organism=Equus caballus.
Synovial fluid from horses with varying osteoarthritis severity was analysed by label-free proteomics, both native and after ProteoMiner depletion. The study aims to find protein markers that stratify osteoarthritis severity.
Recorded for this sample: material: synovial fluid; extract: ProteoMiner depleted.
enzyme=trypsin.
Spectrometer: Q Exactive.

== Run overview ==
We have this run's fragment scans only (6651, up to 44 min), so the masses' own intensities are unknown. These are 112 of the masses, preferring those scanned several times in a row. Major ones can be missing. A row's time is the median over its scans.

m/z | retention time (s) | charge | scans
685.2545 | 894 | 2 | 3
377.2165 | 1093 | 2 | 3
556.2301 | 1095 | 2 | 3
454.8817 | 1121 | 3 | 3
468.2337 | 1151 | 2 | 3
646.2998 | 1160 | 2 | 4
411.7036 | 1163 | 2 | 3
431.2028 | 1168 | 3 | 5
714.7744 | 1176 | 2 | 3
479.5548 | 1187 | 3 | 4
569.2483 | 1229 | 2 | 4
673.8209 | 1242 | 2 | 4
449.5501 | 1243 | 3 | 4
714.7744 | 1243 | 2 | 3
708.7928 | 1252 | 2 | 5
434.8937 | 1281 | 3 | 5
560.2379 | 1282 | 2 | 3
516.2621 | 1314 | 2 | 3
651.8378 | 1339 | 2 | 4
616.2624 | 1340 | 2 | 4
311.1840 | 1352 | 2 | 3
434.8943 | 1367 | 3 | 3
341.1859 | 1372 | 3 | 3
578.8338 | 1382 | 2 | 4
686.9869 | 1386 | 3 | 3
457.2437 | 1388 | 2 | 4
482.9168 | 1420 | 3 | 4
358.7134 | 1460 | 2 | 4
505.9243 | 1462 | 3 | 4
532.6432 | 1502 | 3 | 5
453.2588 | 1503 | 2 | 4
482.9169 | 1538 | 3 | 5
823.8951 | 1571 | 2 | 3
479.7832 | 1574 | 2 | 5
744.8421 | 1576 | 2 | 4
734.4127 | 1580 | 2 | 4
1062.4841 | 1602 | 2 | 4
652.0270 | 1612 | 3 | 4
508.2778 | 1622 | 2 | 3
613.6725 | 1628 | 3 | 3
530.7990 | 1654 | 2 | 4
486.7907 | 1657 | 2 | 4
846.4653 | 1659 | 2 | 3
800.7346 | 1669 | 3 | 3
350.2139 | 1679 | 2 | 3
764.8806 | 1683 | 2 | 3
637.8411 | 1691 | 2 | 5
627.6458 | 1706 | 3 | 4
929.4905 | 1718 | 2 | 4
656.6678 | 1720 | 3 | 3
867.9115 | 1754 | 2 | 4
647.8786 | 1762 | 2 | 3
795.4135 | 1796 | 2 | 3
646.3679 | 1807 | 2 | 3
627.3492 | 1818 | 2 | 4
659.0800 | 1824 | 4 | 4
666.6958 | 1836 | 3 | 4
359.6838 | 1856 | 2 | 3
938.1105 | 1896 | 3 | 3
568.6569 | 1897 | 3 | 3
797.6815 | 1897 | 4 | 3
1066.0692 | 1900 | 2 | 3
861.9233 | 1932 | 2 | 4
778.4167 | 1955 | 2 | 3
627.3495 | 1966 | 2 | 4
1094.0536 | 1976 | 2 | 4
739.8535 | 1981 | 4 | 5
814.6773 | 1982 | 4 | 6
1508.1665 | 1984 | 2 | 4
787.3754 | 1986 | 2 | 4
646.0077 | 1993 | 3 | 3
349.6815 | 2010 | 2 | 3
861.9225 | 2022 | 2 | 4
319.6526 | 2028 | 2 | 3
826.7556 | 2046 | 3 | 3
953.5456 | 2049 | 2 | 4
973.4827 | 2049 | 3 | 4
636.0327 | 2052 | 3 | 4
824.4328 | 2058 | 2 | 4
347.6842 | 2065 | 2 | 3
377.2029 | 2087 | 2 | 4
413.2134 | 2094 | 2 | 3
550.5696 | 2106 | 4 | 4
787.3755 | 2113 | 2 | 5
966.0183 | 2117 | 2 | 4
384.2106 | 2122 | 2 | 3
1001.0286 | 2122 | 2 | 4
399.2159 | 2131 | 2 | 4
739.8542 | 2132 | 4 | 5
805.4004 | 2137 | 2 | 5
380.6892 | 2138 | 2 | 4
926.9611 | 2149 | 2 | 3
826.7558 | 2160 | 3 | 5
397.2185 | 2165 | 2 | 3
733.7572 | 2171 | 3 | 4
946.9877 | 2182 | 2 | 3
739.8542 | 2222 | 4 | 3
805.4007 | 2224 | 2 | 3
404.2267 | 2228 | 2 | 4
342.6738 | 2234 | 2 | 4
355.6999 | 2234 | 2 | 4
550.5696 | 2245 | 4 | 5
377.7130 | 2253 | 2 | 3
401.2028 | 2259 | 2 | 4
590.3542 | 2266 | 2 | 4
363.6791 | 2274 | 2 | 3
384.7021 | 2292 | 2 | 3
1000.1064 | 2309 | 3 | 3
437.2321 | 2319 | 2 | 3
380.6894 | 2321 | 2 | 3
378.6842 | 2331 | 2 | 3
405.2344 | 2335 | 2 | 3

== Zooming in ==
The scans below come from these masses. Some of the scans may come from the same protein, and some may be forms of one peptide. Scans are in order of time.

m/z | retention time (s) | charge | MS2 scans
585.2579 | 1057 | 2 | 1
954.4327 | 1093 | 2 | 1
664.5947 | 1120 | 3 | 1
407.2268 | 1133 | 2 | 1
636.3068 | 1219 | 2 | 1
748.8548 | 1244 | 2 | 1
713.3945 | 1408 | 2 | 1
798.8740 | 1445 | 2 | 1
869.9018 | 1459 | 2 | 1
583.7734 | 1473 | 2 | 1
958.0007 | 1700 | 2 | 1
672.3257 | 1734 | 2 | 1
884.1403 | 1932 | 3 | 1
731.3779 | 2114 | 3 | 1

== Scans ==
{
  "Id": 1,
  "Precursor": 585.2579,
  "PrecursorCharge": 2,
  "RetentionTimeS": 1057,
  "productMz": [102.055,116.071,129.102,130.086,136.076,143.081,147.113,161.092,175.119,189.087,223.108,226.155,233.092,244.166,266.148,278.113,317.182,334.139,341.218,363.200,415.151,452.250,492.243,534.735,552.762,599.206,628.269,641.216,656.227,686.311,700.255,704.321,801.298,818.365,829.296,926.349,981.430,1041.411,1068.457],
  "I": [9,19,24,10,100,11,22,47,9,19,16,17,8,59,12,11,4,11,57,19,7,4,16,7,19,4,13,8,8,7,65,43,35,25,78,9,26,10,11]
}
Fragment assignments:
| m/z | ion |
|---|---|
| 147.113 | y1 +K |
| 244.166 | y2 +P |
| 341.218 | y3 +P |
| 492.243 | y4 +E[Cation:Na] |
| 704.321 | y6 +PD |
| 818.365 | y7 +N |
| 981.430 | y8 +Y |
| 1068.457 | y9 +S |
| 534.735 | y9 2+ |
| 189.087 | b2 +TS |
| 829.296 | b7 |
| 926.349 | b8 +P |
| 129.102 | y1-H2O |
| 130.086 | y1-NH3 |
| 226.155 | y2-H2O |
| 686.311 | y6-H2O |
| 334.139 | b3-H2O |
| 161.092 | a2 |
| 801.298 | a7 |
| 278.113 | YN internal |
| 136.076 | imm(Y) |
Candidates, best first:
1. TSYNPDEPPK with a sodium ion in place of a proton (+21.982 Da) (unlocalised) (confidence 0.90)

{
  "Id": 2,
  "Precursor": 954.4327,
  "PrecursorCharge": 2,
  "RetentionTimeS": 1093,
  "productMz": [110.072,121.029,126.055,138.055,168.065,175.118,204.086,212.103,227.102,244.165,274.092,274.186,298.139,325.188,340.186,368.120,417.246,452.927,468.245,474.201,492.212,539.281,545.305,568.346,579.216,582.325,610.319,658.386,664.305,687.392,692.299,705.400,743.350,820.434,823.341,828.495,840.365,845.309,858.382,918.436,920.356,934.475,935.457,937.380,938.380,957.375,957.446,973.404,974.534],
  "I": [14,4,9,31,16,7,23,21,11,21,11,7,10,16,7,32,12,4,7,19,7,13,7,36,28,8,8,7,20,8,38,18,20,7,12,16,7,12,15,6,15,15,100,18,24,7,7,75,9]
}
Fragment assignments: no ion series assigned
Candidates, best first: not identified

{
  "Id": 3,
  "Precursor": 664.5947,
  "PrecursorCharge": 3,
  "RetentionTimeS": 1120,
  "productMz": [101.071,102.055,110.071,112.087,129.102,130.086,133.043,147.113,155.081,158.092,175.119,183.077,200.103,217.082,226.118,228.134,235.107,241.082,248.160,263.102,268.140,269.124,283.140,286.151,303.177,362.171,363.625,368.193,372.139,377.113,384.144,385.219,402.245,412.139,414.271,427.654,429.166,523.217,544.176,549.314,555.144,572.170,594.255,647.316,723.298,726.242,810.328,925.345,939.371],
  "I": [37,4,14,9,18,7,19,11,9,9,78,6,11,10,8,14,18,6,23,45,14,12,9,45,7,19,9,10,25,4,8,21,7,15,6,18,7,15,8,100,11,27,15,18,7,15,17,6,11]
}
Fragment assignments:
| m/z | ion |
|---|---|
| 147.113 | y1 +K |
| 248.160 | y2 +T |
| 523.217 | y4 +C[Carbamidomethyl]D |
| 594.255 | y5 +A |
| 723.298 | y6 +E |
| 810.328 | y7 +S |
| 939.371 | y8 +E |
| 412.139 | b4 |
| 572.170 | b5 +C[Carbamidomethyl] |
| 726.242 | b7 +PG |
| 363.625 | b7 2+ |
| 427.654 | b8 2+ +Q |
| 925.345 | b9 +A |
| 129.102 | y1-H2O |
| 130.086 | y1-NH3 |
| 133.043 | a1 |
| 384.144 | a4 |
| 544.176 | a5 |
| 283.140 | PGQ internal |
| 377.113 | C[Carbamidomethyl]DT internal |
| 101.071 | imm(Q) |
| 102.055 | imm(E) |
| 110.071 | imm(H) |
Candidates, best first:
1. C[Carbamidomethyl]GGHC[Carbamidomethyl]PGQAQESEAC[Carbamidomethyl]DTK (confidence 0.99)

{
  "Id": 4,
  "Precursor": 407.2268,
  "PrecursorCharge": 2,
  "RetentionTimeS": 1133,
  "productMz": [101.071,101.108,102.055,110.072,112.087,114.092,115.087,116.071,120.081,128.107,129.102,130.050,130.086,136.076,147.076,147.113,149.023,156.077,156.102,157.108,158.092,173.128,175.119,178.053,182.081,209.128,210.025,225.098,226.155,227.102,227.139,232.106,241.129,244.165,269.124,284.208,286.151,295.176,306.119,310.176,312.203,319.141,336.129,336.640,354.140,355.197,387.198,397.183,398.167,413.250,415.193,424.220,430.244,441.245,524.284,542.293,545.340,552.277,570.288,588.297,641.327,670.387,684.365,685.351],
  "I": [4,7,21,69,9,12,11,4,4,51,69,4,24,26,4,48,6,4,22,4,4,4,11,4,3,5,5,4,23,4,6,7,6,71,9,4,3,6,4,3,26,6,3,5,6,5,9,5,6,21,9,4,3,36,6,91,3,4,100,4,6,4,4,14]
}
Fragment assignments:
| m/z | ion |
|---|---|
| 147.113 | y1 +K |
| 244.165 | y2 +P |
| 588.297 | y5 +EQS |
| 685.351 | y6 +P |
| 226.155 | b2 +KP |
| 355.197 | b3 +E |
| 570.288 | b5 +QS |
| 129.102 | y1-H2O |
| 130.086 | y1-NH3 |
| 227.139 | y2-NH3 |
| 441.245 | y4-H2O |
| 209.128 | b2-NH3 |
| 552.277 | b5-H2O |
| 101.108 | a1 |
| 542.293 | a5 |
| 101.071 | imm(Q) |
| 102.055 | imm(E) |
Candidates, best first:
1. KPEQSPK (confidence 0.98)

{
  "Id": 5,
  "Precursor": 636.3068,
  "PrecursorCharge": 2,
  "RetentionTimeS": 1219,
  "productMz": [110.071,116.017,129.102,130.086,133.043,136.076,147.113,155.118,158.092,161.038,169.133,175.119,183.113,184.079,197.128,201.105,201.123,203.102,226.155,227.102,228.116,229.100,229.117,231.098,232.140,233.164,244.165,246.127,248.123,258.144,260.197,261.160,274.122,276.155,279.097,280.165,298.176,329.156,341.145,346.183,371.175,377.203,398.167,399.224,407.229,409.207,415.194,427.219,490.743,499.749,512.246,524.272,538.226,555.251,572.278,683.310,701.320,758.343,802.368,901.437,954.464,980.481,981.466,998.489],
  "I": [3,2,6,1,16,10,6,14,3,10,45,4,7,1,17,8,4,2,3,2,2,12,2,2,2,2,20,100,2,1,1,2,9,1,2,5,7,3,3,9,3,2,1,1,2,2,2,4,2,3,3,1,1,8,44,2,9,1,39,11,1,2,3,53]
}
Fragment assignments:
| m/z | ion |
|---|---|
| 175.119 | y1 +R |
| 232.140 | y2 +G |
| 346.183 | y3 +N |
| 572.278 | y5 +PE |
| 701.320 | y6 +E |
| 802.368 | y7 +T |
| 901.437 | y8 +V |
| 998.489 | y9 +P |
| 499.749 | y9 2+ |
| 274.122 | b2 +C[Carbamidomethyl]L |
| 371.175 | b3 +P |
| 158.092 | y1-NH3 |
| 329.156 | y3-NH3 |
| 555.251 | y5-NH3 |
| 683.310 | y6-H2O |
| 980.481 | y9-H2O |
| 981.466 | y9-NH3 |
| 490.743 | y9-H2O 2+ |
| 133.043 | a1 |
| 246.127 | a2 |
| 169.133 | PV-CO internal |
| 183.113 | VT-H2O internal |
| 197.128 | PV internal |
| 201.123 | VT internal |
| 203.102 | TE-CO internal |
| 227.102 | EP internal |
| 231.098 | TE internal |
| 280.165 | PVT-H2O internal |
| 298.176 | PVT internal |
| 341.145 | PEN internal |
| 398.167 | PENG internal |
| 427.219 | PVTE internal |
| 524.272 | PVTEP internal |
Candidates, best first:
1. C[Carbamidomethyl]LPVTEPENGR (confidence 0.99)

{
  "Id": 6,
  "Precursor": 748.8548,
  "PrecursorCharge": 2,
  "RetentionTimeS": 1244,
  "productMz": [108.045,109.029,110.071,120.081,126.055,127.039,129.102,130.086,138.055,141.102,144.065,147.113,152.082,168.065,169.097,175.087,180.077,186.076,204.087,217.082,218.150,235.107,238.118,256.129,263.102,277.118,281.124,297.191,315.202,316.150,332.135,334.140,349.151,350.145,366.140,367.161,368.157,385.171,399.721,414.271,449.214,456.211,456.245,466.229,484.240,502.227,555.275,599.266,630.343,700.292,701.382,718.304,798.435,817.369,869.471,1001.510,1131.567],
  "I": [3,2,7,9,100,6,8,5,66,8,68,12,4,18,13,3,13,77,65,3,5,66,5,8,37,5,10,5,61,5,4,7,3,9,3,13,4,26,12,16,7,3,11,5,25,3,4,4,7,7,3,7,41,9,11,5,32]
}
Fragment assignments:
| m/z | ion |
|---|---|
| 147.113 | y1 +K |
| 218.150 | y2 +A |
| 315.202 | y3 +P |
| 414.271 | y4 +V |
| 630.343 | y6 +SE |
| 701.382 | y7 +A |
| 798.435 | y8 +P |
| 399.721 | y8 2+ |
| 869.471 | y9 +A |
| 263.102 | b2 +DF |
| 334.140 | b3 +A |
| 502.227 | b5 +PA |
| 718.304 | b7 +SE |
| 817.369 | b8 +V |
| 129.102 | y1-H2O |
| 130.086 | y1-NH3 |
| 297.191 | y3-H2O |
| 700.292 | b7-H2O |
| 235.107 | a2 |
| 138.055 | HexNAc fragment |
| 144.065 | HexNAc fragment |
| 168.065 | HexNAc-2H2O |
| 186.076 | HexNAc-H2O |
| 204.087 | HexNAc |
| 366.140 | HexHexNAc |
| 1131.567 | Y0 |
| 141.102 | AP-CO internal |
| 169.097 | AP internal |
| 217.082 | SE internal |
| 238.118 | PAS-H2O internal |
| 256.129 | PAS internal |
| 316.150 | SEV internal |
| 385.171 | PASE internal |
| 484.240 | PASEV internal |
| 120.081 | imm(F) |
Candidates, best first:
1. DFAPAS[Glycan:O-HexNAc1Hex1]EVPAK (confidence 0.90)

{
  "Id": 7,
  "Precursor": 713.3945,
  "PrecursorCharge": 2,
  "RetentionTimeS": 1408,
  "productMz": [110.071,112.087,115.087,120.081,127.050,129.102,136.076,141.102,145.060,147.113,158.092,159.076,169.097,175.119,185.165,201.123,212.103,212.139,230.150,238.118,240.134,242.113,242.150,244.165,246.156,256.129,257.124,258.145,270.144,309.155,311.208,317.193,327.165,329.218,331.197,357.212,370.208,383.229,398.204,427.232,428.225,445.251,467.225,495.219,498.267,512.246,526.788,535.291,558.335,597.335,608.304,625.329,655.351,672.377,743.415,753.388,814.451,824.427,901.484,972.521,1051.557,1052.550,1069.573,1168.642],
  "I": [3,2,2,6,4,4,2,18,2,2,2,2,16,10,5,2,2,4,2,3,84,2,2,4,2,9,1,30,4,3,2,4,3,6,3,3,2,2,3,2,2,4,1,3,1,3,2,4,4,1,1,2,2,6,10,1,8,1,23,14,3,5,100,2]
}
Fragment assignments:
| m/z | ion |
|---|---|
| 175.119 | y1 +R |
| 246.156 | y2 +A |
| 317.193 | y3 +A |
| 445.251 | y4 +Q |
| 558.335 | y5 +L |
| 672.377 | y6 +N |
| 743.415 | y7 +A |
| 814.451 | y8 +A |
| 901.484 | y9 +S |
| 972.521 | y10 +A |
| 1069.573 | y11 +P |
| 535.291 | y11 2+ |
| 1168.642 | y12 +V |
| 145.060 | b2 +GS |
| 258.145 | b3 +L |
| 357.212 | b4 +V |
| 158.092 | y1-NH3 |
| 428.225 | y4-NH3 |
| 655.351 | y6-NH3 |
| 1051.557 | y11-H2O |
| 1052.550 | y11-NH3 |
| 127.050 | b2-H2O |
| 240.134 | b3-H2O |
| 230.150 | a3 |
| 329.218 | a4 |
| 141.102 | PA-CO internal |
| 159.076 | AS internal |
| 169.097 | PA internal |
| 201.123 | SL internal |
| 238.118 | PAS-H2O internal |
| 242.150 | LQ internal |
| 256.129 | PAS internal |
| 257.124 | AAN internal |
| 327.165 | PASA internal |
| 370.208 | AANL internal |
| 398.204 | PASAA internal |
| 427.232 | ANLQ internal |
| 512.246 | PASAAN internal |
| 112.087 | imm(R-NH3) |
Candidates, best first:
1. GSLVPASAANLQAAR (confidence 0.99)

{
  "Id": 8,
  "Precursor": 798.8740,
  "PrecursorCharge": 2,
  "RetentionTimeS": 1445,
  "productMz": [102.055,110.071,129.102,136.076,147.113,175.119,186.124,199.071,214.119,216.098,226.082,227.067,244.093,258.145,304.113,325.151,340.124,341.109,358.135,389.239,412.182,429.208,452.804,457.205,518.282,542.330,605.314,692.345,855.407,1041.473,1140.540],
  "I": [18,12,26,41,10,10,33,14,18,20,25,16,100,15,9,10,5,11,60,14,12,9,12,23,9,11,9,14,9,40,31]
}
Fragment assignments:
| m/z | ion |
|---|---|
| 147.113 | y1 +K |
| 389.239 | y3 +LE |
| 518.282 | y4 +E |
| 605.314 | y5 +S |
| 692.345 | y6 +S |
| 855.407 | y7 +Y |
| 1041.473 | y9 +GE |
| 1140.540 | y10 +V |
| 244.093 | b2 +NE |
| 358.135 | b3 +N |
| 457.205 | b4 +V |
| 129.102 | y1-H2O |
| 258.145 | y2-H2O |
| 226.082 | b2-H2O |
| 227.067 | b2-NH3 |
| 340.124 | b3-H2O |
| 341.109 | b3-NH3 |
| 216.098 | a2 |
| 429.208 | a4 |
| 186.124 | NV-CO internal |
| 214.119 | NV internal |
| 304.113 | SSE internal |
| 102.055 | imm(E) |
| 136.076 | imm(Y) |
Candidates, best first:
1. NENVVGEYSSELEK (confidence 0.99)

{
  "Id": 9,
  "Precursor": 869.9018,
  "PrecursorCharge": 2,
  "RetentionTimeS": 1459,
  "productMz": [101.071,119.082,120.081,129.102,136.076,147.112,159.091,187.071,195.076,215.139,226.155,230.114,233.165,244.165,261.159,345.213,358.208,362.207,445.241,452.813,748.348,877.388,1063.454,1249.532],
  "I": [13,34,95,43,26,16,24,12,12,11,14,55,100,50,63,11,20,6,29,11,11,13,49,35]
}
Fragment assignments:
| m/z | ion |
|---|---|
| 147.112 | y1 +K |
| 244.165 | y2 +P |
| 358.208 | y3 +N |
| 445.241 | y4 +S |
| 748.348 | y7 +SSE |
| 877.388 | y8 +E |
| 1063.454 | y10 +GE |
| 1249.532 | y11 +W |
| 261.159 | b2 +FI |
| 362.207 | b3 +T |
| 129.102 | y1-H2O |
| 226.155 | y2-H2O |
| 233.165 | a2 |
| 187.071 | GE internal |
| 215.139 | IT internal |
| 230.114 | TQ internal |
| 101.071 | imm(Q) |
| 120.081 | imm(F) |
| 159.091 | imm(W) |
Candidates, best first:
1. FITQWGEESSESNPK (confidence 0.99)

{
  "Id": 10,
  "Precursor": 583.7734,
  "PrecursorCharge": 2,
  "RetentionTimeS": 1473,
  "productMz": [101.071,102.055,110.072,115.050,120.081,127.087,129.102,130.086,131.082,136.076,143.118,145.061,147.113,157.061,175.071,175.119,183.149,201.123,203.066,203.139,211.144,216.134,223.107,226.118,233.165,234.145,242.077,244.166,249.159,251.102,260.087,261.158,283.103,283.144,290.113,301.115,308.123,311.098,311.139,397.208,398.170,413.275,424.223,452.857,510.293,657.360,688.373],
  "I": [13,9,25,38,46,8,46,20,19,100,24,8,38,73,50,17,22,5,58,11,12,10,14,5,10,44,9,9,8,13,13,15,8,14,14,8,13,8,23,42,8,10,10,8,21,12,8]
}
Fragment assignments:
| m/z | ion |
|---|---|
| 147.113 | y1 +K |
| 234.145 | y2 +S |
| 397.208 | y3 +Y |
| 510.293 | y4 +L |
| 657.360 | y5 +F |
| 203.066 | b2 +SD |
| 260.087 | b3 +G |
| 129.102 | y1-H2O |
| 130.086 | y1-NH3 |
| 216.134 | y2-H2O |
| 242.077 | b3-H2O |
| 175.071 | a2 |
| 145.061 | GS internal |
| 223.107 | SY-CO internal |
| 233.165 | FL-CO internal |
| 251.102 | SY internal |
| 261.158 | FL internal |
| 283.144 | YF-CO internal |
| 290.113 | GSY-H2O internal |
| 308.123 | GSY internal |
| 311.139 | YF internal |
| 398.170 | SYF internal |
| 424.223 | YFL internal |
| 120.081 | imm(F) |
| 136.076 | imm(Y) |
Candidates, best first:
1. SDGSYFLYSK (confidence 0.85)
2. SDGSYFIYSK (confidence 0.15)

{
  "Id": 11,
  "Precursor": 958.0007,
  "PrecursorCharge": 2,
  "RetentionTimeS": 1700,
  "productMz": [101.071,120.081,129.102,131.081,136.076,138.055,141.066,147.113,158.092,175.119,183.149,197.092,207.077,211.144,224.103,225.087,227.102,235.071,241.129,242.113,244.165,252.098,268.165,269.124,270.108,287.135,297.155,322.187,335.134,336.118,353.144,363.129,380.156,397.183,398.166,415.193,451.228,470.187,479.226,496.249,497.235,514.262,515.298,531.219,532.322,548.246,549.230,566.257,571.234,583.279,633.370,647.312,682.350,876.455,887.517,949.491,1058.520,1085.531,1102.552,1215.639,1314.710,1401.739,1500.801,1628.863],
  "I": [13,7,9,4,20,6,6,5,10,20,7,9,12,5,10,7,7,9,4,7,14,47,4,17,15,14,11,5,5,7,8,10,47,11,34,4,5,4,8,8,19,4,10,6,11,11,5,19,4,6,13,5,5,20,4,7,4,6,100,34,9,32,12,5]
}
Fragment assignments:
| m/z | ion |
|---|---|
| 175.119 | y1 +R |
| 322.187 | y2 +F |
| 532.322 | y4 +PL |
| 633.370 | y5 +T |
| 876.455 | y8 +GGE |
| 1102.552 | y10 +PE |
| 1215.639 | y11 +L |
| 1314.710 | y12 +V |
| 1401.739 | y13 +S |
| 1500.801 | y14 +V |
| 1628.863 | y15 +Q |
| 287.135 | b2 +[Carbamidomethyl]-QT |
| 415.193 | b3 +Q |
| 514.262 | b4 +V |
| 515.298 | y4-NH3 |
| 1085.531 | y10-NH3 |
| 269.124 | b2-H2O |
| 270.108 | b2-NH3 |
| 397.183 | b3-H2O |
| 398.166 | b3-NH3 |
| 496.249 | b4-H2O |
| 497.235 | b4-NH3 |
| 583.279 | b5-H2O |
| 682.350 | b6-H2O |
| 158.092 | a1 |
| 949.491 | p-NH3 2+ |
| 183.149 | LP-CO internal |
| 211.144 | LP internal |
| 227.102 | PE internal |
| 470.187 | PEGGE internal |
| 571.234 | PEGGET internal |
| 101.071 | imm(Q) |
| 120.081 | imm(F) |
Candidates, best first:
1. [Carbamidomethyl]-QTQVSVLPEGGETPLFR (confidence 0.55)
2. something unlisted (confidence 0.45)

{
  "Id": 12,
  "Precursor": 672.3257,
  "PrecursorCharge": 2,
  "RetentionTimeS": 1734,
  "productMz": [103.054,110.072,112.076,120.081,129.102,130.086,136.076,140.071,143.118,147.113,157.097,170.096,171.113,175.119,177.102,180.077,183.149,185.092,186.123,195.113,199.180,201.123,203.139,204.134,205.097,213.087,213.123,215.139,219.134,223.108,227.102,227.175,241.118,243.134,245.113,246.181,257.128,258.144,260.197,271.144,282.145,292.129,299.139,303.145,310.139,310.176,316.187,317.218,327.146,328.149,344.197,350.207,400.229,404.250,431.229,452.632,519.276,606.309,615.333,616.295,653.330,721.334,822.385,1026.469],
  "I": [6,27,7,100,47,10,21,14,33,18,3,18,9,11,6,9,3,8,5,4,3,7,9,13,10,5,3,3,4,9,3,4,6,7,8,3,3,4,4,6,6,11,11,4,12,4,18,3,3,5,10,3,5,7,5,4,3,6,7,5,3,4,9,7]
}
Fragment assignments:
| m/z | ion |
|---|---|
| 147.113 | y1 +K |
| 204.134 | y2 +G |
| 317.218 | y3 +I |
| 404.250 | y4 +S |
| 519.276 | y5 +D |
| 606.309 | y6 +S |
| 721.334 | y7 +D |
| 822.385 | y8 +T |
| 1026.469 | y10 +GF |
| 171.113 | b2 +GI |
| 129.102 | y1-H2O |
| 130.086 | y1-NH3 |
| 186.123 | y2-H2O |
| 143.118 | a2 |
| 258.144 | SIG internal |
| 120.081 | imm(F) |
Candidates, best first:
1. GIFGFTDSDSIGK (confidence 0.99)

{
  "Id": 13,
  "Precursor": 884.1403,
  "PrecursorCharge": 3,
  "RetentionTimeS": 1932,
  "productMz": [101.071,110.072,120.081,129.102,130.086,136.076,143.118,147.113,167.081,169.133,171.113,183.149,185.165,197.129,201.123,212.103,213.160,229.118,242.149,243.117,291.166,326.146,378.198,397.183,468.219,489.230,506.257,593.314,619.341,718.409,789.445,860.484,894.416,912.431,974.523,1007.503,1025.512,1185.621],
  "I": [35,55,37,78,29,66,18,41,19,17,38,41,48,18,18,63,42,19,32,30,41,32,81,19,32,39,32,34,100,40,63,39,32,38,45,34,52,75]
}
Fragment assignments:
| m/z | ion |
|---|---|
| 147.113 | y1 +K |
| 291.166 | y3 +SG |
| 378.198 | y4 +S |
| 506.257 | y5 +Q |
| 619.341 | y6 +L |
| 718.409 | y7 +V |
| 789.445 | y8 +A |
| 860.484 | y9 +A |
| 974.523 | y10 +N |
| 1185.621 | y12 +PN |
| 593.314 | y12 2+ |
| 171.113 | b2 +GL |
| 912.431 | b9 |
| 1025.512 | b10 +I |
| 129.102 | y1-H2O |
| 130.086 | y1-NH3 |
| 489.230 | y5-NH3 |
| 894.416 | b9-H2O |
| 1007.503 | b10-H2O |
| 143.118 | a2 |
| 185.165 | LV-CO internal |
| 201.123 | ID-CO internal |
| 212.103 | PN internal |
| 213.160 | LV internal |
| 229.118 | ID internal |
| 242.149 | LQ internal |
| 326.146 | PNN internal |
| 397.183 | PNNA internal |
| 468.219 | PNNAA internal |
| 101.071 | imm(Q) |
Candidates, best first:
1. GLGPIEEDTILVIDPNNAAVLQSSGK (confidence 0.99)

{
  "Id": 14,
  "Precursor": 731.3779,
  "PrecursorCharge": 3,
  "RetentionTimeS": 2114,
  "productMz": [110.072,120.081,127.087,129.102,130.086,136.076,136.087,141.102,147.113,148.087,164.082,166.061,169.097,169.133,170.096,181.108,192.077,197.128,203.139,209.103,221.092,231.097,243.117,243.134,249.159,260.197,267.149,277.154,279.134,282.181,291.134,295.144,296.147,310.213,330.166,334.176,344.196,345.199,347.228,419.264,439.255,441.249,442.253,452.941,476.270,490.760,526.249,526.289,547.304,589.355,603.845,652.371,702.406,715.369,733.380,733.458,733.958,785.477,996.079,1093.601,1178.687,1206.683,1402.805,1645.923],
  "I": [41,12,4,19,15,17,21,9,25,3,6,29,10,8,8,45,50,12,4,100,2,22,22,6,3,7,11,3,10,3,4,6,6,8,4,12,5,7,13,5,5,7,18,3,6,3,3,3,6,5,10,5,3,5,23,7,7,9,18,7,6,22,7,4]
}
Fragment assignments: no ion series assigned
Candidates, best first: no confident match

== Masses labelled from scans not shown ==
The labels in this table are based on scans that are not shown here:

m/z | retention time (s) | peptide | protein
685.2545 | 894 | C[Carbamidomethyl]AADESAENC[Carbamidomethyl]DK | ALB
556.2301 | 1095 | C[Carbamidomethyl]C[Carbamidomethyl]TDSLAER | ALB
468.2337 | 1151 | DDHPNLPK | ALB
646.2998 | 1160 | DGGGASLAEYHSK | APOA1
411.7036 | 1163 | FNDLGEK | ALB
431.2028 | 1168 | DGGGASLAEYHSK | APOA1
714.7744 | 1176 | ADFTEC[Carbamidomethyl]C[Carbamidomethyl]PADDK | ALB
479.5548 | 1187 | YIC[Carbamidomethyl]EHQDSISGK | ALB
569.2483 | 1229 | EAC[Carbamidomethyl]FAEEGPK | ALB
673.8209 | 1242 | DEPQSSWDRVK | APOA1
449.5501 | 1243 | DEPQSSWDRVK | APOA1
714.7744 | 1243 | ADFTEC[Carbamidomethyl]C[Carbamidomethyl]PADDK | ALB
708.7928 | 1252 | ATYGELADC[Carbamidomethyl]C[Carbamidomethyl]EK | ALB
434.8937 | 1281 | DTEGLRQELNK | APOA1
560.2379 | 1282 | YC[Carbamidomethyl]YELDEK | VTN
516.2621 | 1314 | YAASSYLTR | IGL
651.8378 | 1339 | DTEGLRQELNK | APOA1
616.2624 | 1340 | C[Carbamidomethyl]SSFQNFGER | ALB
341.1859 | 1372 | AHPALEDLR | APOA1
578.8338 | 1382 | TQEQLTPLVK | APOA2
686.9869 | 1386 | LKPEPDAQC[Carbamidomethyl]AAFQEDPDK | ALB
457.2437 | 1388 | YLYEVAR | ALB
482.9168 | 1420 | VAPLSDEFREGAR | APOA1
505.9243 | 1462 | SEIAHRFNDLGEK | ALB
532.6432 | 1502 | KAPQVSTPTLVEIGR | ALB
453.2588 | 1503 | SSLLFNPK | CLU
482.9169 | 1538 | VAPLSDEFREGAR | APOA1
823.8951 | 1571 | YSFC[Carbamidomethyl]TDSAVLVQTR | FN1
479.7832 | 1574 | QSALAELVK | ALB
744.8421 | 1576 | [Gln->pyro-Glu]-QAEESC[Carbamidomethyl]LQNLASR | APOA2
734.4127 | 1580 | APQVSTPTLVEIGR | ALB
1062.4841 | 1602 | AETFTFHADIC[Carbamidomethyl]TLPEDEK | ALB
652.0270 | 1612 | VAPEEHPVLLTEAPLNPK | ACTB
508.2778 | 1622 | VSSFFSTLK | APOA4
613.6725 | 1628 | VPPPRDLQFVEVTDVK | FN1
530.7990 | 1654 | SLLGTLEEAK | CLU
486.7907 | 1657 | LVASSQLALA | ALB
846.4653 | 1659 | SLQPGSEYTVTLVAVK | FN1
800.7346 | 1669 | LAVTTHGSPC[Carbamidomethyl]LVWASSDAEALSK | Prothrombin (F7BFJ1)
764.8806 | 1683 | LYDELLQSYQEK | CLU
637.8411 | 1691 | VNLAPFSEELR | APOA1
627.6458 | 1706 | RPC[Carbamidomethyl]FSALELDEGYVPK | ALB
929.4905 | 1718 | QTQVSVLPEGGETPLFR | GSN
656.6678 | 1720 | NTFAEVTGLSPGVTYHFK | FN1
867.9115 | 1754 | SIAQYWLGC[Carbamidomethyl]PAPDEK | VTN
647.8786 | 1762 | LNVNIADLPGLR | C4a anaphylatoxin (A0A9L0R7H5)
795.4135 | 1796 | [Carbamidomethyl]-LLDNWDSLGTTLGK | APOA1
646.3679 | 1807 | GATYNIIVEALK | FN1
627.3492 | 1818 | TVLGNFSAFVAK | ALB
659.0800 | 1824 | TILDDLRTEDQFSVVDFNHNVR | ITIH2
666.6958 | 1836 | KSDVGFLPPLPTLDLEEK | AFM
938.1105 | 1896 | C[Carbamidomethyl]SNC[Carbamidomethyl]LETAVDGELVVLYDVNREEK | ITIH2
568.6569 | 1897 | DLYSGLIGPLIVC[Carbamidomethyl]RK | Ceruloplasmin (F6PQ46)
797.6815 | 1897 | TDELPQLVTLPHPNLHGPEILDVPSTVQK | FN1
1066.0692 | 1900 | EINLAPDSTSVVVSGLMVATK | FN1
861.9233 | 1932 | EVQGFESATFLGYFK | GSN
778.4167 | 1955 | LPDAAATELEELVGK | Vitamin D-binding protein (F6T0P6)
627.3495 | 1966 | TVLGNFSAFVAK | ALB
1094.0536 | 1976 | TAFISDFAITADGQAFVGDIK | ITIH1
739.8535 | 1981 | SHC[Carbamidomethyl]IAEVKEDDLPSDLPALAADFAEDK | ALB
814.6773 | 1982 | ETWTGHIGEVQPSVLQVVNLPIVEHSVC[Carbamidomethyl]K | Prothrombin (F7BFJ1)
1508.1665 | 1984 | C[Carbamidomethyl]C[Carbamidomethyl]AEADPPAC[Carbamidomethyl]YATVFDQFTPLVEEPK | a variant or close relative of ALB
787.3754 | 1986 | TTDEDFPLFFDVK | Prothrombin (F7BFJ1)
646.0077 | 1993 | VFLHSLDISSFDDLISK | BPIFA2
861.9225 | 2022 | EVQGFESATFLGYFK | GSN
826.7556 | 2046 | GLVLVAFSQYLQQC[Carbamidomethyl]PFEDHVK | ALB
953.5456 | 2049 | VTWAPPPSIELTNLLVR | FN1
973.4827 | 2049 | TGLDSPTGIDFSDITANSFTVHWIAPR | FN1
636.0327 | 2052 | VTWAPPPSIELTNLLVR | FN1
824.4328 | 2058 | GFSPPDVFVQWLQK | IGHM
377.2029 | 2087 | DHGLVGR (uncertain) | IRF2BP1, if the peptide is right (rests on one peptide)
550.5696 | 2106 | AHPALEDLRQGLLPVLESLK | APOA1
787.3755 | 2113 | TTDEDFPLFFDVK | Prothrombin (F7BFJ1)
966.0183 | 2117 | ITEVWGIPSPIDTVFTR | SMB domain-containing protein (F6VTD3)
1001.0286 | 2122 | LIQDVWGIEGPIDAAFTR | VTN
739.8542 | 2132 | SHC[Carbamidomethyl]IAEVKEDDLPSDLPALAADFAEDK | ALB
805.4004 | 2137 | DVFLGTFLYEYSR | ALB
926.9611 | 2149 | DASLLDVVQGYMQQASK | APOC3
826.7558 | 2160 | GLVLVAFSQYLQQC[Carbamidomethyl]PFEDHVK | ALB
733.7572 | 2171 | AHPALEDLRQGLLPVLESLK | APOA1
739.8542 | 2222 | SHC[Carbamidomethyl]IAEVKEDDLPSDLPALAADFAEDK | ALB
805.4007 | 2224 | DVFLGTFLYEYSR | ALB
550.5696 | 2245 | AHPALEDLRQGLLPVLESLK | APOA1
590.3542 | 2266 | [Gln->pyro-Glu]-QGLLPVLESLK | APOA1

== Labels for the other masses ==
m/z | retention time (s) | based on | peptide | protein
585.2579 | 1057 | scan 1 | TSYNPDEPPK + a sodium ion in place of a proton (+21.982 Da) (site open) | FGG
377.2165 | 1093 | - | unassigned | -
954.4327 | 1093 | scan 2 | unassigned | -
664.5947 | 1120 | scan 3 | C[Carbamidomethyl]GGHC[Carbamidomethyl]PGQAQESEAC[Carbamidomethyl]DTK | CFP
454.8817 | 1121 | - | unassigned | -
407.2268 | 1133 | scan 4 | KPEQSPK | -
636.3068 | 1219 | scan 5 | C[Carbamidomethyl]LPVTEPENGR | CFH
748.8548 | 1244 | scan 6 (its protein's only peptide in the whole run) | DFAPAS[Glycan:O-HexNAc1Hex1]EVPAK | Uncharacterized protein (A0A9L0SX36) (rests on one peptide)
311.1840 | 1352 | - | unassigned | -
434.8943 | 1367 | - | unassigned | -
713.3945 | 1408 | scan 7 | GSLVPASAANLQAAR | ITIH1
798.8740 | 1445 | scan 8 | NENVVGEYSSELEK | FGB
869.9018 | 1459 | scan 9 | FITQWGEESSESNPK | Precursor peptide (Q28390)
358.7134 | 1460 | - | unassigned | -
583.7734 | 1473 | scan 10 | SDGSYFLYSK | IGHM
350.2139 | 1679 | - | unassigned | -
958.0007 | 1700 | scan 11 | [Carbamidomethyl]-QTQVSVLPEGGETPLFR (uncertain) | GSN, if the peptide is right
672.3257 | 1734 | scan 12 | GIFGFTDSDSIGK | WARS1
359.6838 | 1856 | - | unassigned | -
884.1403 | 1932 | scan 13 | GLGPIEEDTILVIDPNNAAVLQSSGK | Precursor peptide (Q28390)
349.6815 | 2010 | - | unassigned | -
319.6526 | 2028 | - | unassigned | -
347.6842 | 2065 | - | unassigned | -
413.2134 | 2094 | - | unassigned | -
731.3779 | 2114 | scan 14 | unassigned | -
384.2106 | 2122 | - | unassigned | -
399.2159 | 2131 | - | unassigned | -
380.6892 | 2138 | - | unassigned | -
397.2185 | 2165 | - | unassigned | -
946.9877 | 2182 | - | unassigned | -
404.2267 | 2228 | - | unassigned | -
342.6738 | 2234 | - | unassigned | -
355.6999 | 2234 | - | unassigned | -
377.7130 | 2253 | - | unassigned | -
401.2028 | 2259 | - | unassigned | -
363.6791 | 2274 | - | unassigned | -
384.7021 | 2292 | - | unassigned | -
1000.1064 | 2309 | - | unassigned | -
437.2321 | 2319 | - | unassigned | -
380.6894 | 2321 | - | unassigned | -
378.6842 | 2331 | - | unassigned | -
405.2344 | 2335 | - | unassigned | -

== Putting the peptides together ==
- Scans 9 and 13: 2 peptides of Precursor peptide (Q28390). These scans cover residues 549-574 and 664-678 of its 1020 residues.